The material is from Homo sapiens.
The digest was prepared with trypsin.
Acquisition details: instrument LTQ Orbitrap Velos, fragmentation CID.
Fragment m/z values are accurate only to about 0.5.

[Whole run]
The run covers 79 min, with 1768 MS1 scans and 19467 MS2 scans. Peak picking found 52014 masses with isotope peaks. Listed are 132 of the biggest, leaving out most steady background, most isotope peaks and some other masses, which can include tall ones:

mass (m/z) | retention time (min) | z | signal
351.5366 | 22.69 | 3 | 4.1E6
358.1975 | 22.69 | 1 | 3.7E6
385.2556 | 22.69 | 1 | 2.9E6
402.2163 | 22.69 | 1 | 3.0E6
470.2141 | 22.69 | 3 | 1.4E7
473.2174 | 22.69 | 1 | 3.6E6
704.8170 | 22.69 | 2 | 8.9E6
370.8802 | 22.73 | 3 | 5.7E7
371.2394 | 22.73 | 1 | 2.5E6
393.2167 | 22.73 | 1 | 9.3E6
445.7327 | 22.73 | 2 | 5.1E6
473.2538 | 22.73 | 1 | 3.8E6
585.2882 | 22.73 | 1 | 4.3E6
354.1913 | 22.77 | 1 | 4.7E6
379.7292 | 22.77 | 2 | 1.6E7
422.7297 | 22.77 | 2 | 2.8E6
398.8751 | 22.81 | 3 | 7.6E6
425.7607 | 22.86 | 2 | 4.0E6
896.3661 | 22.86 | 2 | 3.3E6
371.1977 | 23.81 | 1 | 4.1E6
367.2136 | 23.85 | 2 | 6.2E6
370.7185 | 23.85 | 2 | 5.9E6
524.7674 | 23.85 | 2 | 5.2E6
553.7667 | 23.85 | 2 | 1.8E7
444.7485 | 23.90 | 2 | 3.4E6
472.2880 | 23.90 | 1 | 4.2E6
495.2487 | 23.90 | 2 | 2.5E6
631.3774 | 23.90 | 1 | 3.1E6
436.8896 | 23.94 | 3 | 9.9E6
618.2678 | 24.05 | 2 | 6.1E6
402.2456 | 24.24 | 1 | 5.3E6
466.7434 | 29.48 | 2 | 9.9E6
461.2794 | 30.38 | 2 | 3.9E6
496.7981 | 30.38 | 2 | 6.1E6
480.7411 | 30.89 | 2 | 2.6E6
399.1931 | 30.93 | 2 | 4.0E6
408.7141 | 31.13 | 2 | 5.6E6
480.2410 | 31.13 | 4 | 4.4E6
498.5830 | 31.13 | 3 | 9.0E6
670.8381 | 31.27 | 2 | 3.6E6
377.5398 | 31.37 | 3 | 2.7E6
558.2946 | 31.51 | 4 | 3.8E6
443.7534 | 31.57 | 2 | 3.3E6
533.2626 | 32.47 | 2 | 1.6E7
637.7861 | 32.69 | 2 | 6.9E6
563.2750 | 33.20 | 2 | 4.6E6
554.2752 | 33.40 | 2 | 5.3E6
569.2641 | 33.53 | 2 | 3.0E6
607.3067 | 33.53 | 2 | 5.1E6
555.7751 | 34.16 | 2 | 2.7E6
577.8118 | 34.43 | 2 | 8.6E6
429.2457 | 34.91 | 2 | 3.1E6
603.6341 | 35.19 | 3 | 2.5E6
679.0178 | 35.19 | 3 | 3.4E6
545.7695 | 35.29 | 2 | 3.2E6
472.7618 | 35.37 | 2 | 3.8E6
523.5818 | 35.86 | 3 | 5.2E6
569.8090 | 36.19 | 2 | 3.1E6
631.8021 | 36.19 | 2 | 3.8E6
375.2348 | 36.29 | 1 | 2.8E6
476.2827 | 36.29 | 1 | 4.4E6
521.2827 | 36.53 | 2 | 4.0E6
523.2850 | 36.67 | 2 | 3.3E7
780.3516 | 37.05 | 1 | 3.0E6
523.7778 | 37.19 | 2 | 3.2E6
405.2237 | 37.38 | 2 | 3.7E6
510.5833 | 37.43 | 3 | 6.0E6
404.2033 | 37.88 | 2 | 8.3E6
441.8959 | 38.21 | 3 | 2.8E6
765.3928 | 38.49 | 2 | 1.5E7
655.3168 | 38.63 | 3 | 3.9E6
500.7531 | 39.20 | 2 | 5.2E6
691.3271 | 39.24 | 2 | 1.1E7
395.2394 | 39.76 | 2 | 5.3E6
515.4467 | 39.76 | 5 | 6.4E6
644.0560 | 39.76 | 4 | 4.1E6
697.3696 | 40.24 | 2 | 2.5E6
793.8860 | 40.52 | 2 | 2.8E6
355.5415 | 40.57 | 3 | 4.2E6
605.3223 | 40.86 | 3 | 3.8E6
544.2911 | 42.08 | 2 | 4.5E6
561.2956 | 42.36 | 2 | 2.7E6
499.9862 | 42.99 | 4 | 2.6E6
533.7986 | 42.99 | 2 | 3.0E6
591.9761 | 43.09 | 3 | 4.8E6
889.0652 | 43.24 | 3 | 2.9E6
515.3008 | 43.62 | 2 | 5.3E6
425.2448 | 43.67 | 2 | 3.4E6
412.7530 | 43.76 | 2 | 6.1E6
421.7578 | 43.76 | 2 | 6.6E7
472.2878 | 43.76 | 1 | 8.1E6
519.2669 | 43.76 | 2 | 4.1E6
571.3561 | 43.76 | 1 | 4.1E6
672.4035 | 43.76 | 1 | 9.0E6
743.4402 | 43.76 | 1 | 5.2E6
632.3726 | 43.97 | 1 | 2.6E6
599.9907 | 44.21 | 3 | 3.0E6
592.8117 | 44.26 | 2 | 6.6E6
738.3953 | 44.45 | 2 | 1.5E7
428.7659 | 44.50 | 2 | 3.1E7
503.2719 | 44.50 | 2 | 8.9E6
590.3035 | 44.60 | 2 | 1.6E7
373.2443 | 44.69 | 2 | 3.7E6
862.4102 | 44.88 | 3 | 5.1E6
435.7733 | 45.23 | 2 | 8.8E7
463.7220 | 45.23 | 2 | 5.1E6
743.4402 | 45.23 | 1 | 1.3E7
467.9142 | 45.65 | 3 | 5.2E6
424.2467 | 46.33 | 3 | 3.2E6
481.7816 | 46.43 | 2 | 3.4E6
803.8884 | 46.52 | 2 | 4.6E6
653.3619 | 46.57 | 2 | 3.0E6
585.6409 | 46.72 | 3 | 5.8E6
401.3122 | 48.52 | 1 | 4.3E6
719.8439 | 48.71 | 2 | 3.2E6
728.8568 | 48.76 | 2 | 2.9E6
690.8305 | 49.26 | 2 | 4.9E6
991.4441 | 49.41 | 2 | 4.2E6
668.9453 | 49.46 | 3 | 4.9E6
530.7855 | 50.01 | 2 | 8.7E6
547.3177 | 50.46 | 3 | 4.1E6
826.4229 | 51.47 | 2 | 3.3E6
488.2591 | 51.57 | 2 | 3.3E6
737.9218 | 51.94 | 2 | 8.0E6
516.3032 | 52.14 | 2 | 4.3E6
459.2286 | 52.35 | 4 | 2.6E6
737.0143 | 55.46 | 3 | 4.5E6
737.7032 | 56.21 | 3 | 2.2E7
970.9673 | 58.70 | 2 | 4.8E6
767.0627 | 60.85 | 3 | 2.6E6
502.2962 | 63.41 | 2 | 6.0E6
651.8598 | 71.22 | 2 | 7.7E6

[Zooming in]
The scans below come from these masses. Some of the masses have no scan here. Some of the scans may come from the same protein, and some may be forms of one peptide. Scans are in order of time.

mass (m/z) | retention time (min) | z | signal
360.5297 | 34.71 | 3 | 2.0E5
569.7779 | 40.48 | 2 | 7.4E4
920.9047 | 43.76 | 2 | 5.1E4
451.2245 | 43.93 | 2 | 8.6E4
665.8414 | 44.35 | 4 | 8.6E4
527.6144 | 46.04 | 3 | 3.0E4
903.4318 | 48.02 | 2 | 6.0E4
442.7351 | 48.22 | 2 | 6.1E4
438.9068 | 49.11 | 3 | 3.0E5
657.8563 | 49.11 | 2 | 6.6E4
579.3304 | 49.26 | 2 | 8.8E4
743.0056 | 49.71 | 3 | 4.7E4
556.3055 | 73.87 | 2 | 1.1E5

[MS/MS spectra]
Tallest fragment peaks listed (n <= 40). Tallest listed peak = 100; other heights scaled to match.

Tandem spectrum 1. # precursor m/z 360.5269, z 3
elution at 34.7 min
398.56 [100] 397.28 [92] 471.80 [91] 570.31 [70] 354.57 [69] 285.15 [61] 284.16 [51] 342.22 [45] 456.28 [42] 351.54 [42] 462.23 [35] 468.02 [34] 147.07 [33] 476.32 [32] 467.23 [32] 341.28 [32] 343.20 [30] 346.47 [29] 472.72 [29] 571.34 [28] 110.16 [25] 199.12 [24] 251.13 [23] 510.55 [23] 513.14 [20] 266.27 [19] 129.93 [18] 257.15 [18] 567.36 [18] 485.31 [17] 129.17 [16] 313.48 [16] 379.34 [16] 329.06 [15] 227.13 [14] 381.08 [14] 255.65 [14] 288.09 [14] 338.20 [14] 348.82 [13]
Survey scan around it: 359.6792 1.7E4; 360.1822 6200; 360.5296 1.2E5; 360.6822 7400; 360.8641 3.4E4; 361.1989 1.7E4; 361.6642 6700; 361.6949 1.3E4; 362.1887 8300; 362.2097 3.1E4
Matched peaks: 147.07: y1 +K, 284.16: y2 +H, 397.28: y3 +L, 199.12: y3++, 255.65: y4++ +L, 567.36: y5 +G, 341.28: y7++ +GG, 471.80: y10++ +FGG, 285.15: b2 +HF, 456.28: b5 +GGG, 570.31: b7 +GG, 467.23: b10++ +LLH, 129.17: y1-H2O, 257.15: a2 or b6++, 342.22: b3 or b8++, 398.56: y9++ or b9++, 354.57: precursor-H2O+++, 110.16: imm H, 571.34: b7 13C
Leading candidate: HFGGGGGLLHK
Chance of being right: 0.99
Source protein: Nucleolar protein 14 (NOP14, P78316)

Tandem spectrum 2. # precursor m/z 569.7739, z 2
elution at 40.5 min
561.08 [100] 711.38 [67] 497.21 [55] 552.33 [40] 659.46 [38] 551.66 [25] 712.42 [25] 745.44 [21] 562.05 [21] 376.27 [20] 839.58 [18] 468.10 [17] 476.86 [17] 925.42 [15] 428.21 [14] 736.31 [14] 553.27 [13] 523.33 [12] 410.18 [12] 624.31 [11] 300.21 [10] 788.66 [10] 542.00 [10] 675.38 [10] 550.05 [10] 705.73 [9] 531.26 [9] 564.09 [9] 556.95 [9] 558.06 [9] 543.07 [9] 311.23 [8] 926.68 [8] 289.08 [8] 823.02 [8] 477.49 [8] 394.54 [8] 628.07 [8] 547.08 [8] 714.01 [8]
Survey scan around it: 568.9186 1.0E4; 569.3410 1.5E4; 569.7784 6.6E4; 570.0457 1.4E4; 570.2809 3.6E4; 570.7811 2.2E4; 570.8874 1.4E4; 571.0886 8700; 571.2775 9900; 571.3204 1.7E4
Matched peaks: 289.08: y3 +GGR, 376.27: y4 +S, 523.33: y5 +F, 624.31: y6 +T, 711.38: y7 +S, 839.58: y8 +Q, 476.86: y9++ +L, 300.21: b3 +ADL, 428.21: b4 +Q, 410.18: b4-H2O, 497.21: b5-H2O, 745.44: b7-H2O, 561.08: precursor-H2O++, 712.42: y7 13C
Leading candidate: ADLQSTFSGGR
Chance of being right: 0.99
Source protein: Protein MCM10 homolog (MCM10, Q7L590)

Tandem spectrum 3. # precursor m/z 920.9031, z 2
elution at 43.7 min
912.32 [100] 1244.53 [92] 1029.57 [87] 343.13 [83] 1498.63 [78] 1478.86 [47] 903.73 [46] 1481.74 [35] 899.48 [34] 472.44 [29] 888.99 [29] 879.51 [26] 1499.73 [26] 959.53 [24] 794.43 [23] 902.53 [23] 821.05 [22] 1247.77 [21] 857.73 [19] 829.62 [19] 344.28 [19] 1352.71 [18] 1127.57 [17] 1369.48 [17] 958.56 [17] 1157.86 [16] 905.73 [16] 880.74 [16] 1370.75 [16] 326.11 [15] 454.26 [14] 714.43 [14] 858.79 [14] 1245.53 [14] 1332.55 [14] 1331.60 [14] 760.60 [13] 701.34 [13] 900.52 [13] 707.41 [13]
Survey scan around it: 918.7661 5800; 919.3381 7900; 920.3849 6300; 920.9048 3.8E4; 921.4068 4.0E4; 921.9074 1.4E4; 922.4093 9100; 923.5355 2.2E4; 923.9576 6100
Matched peaks: 343.13: y3 +PAR, 472.44: y4 +E, 714.43: y6 +EL, 829.62: y7 +D, 958.56: y8 +E, 1029.57: y9 +A, 1157.86: y10 +Q, 1244.53: y11 +S, 1331.60: y12 +S, 1478.86: y13 +F, 1127.57: b10, 1369.48: b12 +EL, 1498.63: b13 +E, 454.26: y4-H2O, 794.43: b7-H2O, 1352.71: b12-NH3, 1481.74: b13-NH3, 912.32: precursor-H2O++, 1245.53: y11 13C, 1332.55: y12 13C, 1499.73: b13 13C
Leading candidate: NTM(+15.99)FSSQAEDELEPAR
Chance of being right: 0.99
Source protein: Protein MCM10 homolog (MCM10, Q7L590)

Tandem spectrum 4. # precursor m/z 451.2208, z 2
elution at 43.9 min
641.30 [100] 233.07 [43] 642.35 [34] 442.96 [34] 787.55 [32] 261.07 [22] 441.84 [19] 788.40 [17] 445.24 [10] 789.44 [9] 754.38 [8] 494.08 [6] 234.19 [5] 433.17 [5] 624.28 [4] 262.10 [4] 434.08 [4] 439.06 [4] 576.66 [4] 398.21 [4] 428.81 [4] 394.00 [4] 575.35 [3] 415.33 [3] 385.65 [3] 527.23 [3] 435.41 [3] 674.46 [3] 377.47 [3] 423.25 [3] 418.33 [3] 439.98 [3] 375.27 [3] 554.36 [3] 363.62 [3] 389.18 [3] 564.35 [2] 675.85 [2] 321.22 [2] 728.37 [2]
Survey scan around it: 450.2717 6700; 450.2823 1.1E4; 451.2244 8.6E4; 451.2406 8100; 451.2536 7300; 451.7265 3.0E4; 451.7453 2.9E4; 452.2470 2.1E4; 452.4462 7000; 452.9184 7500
Matched peaks: 398.21: y3 +HIE, 527.23: y4 +E, 641.30: y5 +N, 788.40: y6 +F, 375.27: b3 +LFN, 754.38: b6 +EHI, 233.07: a2, 261.07: y2 or b2, 642.35: y5 13C, 789.44: y6 13C
Leading candidate: LFNEHIE
Chance of being right: 0.99
Source protein: Transcription elongation regulator 1 (TCERG1, O14776)

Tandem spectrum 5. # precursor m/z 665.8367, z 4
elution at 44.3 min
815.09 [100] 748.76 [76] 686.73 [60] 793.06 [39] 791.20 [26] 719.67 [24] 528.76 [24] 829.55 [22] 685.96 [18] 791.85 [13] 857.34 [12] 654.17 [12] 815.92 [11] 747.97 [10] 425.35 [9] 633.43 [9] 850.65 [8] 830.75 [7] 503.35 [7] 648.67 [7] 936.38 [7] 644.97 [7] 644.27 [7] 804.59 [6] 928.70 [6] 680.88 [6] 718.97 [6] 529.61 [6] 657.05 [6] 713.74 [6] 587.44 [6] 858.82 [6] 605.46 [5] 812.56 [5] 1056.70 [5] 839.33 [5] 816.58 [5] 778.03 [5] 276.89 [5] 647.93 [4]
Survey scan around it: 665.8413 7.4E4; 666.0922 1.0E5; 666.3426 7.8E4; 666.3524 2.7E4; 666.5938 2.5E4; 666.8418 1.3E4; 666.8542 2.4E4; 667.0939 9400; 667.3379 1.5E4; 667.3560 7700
Matched peaks: -
Leading candidate: not identified

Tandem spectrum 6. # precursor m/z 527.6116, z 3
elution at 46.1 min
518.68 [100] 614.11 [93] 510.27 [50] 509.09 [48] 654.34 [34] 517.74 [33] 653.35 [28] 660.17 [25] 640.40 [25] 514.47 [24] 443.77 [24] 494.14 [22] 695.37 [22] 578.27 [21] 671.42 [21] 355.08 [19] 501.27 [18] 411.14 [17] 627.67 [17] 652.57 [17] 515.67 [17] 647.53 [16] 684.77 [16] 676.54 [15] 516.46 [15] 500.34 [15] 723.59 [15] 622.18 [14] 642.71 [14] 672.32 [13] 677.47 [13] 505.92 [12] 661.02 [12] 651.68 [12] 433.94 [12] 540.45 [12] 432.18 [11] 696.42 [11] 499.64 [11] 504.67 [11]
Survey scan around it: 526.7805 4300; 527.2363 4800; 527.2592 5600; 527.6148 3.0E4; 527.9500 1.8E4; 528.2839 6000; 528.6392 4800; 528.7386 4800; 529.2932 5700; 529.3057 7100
Matched peaks: 432.18: y3 +KER, 660.17: y5 +EV, 443.77: y7++ +IL, 501.27: y8++ +D, 614.11: y10++ +PQ, 671.42: y11++ +D, 355.08: b3 +(-17.03)-QKD, 661.02: y5 13C
Leading candidate: (-17.03)-QKDPQDILEVKER
Chance of being right: 0.99
Source protein: Protein MCM10 homolog (MCM10, Q7L590)

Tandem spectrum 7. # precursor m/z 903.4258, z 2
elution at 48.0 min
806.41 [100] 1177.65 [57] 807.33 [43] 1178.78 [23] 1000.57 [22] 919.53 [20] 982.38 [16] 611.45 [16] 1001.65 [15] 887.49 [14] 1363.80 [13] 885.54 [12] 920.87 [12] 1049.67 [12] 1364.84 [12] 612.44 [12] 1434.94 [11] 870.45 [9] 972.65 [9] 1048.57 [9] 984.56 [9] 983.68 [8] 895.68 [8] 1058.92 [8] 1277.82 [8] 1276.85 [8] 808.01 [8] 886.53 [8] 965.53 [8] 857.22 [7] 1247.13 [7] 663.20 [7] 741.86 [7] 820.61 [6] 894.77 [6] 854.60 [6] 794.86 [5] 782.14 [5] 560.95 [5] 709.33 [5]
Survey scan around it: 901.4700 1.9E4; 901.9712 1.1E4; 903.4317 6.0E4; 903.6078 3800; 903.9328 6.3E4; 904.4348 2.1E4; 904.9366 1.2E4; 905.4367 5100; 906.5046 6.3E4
Matched peaks: 709.33: y7, 806.41: y8 +P, 919.53: y9 +L, 1048.57: y10 +E, 1177.65: y11 +E, 1276.85: y12 +V, 1363.80: y13 +S, 1434.94: y14 +A, 782.14: y15++ +Q, 887.49: b8, 1000.57: b9 +L, 611.45: b6-H2O, 870.45: b8-NH3, 807.33: y8 13C, 1001.65: b9 13C, 1178.78: y11 13C, 1277.82: y12 13C, 1364.84: y13 13C
Leading candidate: NEQASVEELPEGGATFK
Chance of being right: 0.99
Source protein: Zinc finger protein 407 (ZNF407, Q9C0G0)

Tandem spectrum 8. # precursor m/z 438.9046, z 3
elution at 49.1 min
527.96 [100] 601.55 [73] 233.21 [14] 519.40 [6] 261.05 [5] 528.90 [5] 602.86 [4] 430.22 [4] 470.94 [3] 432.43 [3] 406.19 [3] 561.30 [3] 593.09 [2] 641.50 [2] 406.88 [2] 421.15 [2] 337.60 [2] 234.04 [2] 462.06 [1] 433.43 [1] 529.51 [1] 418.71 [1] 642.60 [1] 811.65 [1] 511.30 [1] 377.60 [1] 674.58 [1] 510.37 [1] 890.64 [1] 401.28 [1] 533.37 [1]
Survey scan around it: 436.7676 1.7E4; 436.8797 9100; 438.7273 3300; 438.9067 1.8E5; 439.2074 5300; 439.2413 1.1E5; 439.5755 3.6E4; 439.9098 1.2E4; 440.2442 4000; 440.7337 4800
Matched peaks: 432.43: y4, 561.30: y5 +E, 674.58: y6 +I, 406.19: y7++ +H, 470.94: y8++ +E, 527.96: y9++ +N, 601.55: y10++ +F, 261.05: b2 +LF, 641.50: b5 +NEH, 233.21: a2
Leading candidate: LFNEHIEALTK
Chance of being right: 0.99
Source protein: Transcription elongation regulator 1 (TCERG1, O14776)

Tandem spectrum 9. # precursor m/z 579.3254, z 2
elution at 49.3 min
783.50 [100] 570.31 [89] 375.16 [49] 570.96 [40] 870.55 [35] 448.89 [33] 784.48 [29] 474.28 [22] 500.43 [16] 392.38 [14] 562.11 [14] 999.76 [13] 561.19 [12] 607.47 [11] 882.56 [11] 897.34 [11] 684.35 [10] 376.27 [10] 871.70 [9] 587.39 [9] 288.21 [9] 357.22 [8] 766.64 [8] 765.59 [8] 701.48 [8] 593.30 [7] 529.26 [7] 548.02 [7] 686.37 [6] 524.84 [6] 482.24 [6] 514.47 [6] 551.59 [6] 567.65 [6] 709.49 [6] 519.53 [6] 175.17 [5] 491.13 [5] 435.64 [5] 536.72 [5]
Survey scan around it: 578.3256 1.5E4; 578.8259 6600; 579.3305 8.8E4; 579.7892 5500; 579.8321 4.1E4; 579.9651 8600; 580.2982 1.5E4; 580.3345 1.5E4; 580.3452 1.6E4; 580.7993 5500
Matched peaks: 175.17: y1 +R, 474.28: y4 +VVT, 587.39: y5 +L, 686.37: y6 +V, 783.50: y7 +P, 392.38: y7++, 870.55: y8 +S, 999.76: y9 +E, 500.43: y9++, 288.21: b3 +SAE, 684.35: b7, 882.56: b9 +VV, 765.59: y7-H2O, 357.22: y3-H2O or b4-H2O, 375.16: b4 or y3, 570.31: precursor-H2O++, 784.48: y7 13C, 871.70: y8 13C
Leading candidate: SAESPVLVVTR
Chance of being right: 0.99
Source protein: Zinc finger protein 407 (ZNF407, Q9C0G0)

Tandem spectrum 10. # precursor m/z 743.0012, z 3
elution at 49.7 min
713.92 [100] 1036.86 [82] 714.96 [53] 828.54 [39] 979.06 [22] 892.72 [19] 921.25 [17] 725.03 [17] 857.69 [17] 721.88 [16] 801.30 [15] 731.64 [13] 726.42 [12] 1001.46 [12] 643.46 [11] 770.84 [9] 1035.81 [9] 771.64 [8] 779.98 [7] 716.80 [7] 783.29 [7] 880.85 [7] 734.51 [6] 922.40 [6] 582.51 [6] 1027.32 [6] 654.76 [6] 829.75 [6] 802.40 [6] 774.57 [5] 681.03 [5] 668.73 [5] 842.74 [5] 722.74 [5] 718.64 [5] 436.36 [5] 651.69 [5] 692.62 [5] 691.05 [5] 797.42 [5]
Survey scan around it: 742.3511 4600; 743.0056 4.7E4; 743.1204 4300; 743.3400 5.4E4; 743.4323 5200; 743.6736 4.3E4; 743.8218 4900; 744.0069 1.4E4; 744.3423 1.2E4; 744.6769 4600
Matched peaks: 713.92: y11++, 770.84: y12++ +I, 892.72: y14++ +ED, 921.25: y15++ +G, 1035.81: y17++ +DD, 801.30: b8, 880.85: b16++, 783.29: b8-H2O, 802.40: b8 13C
Leading candidate: GVDDGEDIPREM(+15.99)LM(+15.99)GIYER
Chance of being right: 0.90
Source protein: IQ motif and SEC7 domain-containing protein 1 (IQSEC1, Q6DN90)

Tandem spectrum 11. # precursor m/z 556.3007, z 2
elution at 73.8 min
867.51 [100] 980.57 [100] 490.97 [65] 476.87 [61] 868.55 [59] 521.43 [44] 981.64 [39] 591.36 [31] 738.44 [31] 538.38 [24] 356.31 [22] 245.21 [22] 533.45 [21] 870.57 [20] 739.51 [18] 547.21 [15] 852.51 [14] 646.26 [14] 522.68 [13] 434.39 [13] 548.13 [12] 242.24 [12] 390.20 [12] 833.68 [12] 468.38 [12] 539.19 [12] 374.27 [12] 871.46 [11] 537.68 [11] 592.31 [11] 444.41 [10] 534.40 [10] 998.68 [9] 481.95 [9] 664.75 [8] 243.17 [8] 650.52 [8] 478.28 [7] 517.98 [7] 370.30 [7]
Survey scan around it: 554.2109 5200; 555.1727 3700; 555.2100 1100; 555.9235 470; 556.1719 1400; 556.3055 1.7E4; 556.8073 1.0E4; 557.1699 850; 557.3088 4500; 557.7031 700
Matched peaks: 245.21: y2 +LL, 374.27: y3 +E, 521.43: y4 +F, 870.57: y7 +SDF, 998.68: y8 +K, 242.24: b2 +IK, 444.41: b4 +SD, 591.36: b5 +F, 738.44: b6 +F, 867.51: b7 +E, 434.39: b7++, 980.57: b8 +L, 356.31: y3-H2O, 650.52: y5-H2O, 852.51: y7-H2O, 490.97: b8++ or y8-H2O++, 547.21: precursor-H2O++, 592.31: b5 13C, 739.51: b6 13C, 868.55: b7 13C, 871.46: y7 13C, 981.64: b8 13C
Leading candidate: IKSDFFELL
Chance of being right: 0.99
Source protein: Transcription elongation regulator 1 (TCERG1, O14776)

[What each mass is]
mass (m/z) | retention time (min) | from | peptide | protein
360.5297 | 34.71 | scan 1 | HFGGGGGLLHK | NOP14
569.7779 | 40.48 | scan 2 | ADLQSTFSGGR | MCM10
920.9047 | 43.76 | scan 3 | NTM(+15.99)FSSQAEDELEPAR | MCM10
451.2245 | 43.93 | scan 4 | LFNEHIE | TCERG1
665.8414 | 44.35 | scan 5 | unlabelled | -
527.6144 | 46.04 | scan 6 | (-17.03)-QKDPQDILEVKER | MCM10
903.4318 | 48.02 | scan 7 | NEQASVEELPEGGATFK | ZNF407
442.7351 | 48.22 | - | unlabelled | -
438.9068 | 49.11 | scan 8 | LFNEHIEALTK | TCERG1
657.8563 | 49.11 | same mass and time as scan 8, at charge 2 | LFNEHIEALTK | TCERG1
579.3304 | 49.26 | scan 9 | SAESPVLVVTR | ZNF407
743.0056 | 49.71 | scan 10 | GVDDGEDIPREM(+15.99)LM(+15.99)GIYER | IQSEC1
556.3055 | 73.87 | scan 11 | IKSDFFELL | TCERG1

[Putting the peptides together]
- Scans 2, 3 and 6: 3 peptides of Protein MCM10 homolog (MCM10, Q7L590). These scans cover residues 428-438, 685-697 and 701-716 of its 875 residues.
- Scans 4, 8 and 11: 3 peptides of Transcription elongation regulator 1 (TCERG1, O14776). These scans cover residues 795-803 and 945-955 of its 1098 residues.
- Scans 7 and 9: 2 peptides of Zinc finger protein 407 (ZNF407, Q9C0G0). These scans cover residues 1259-1269 and 1471-1487 of its 2248 residues.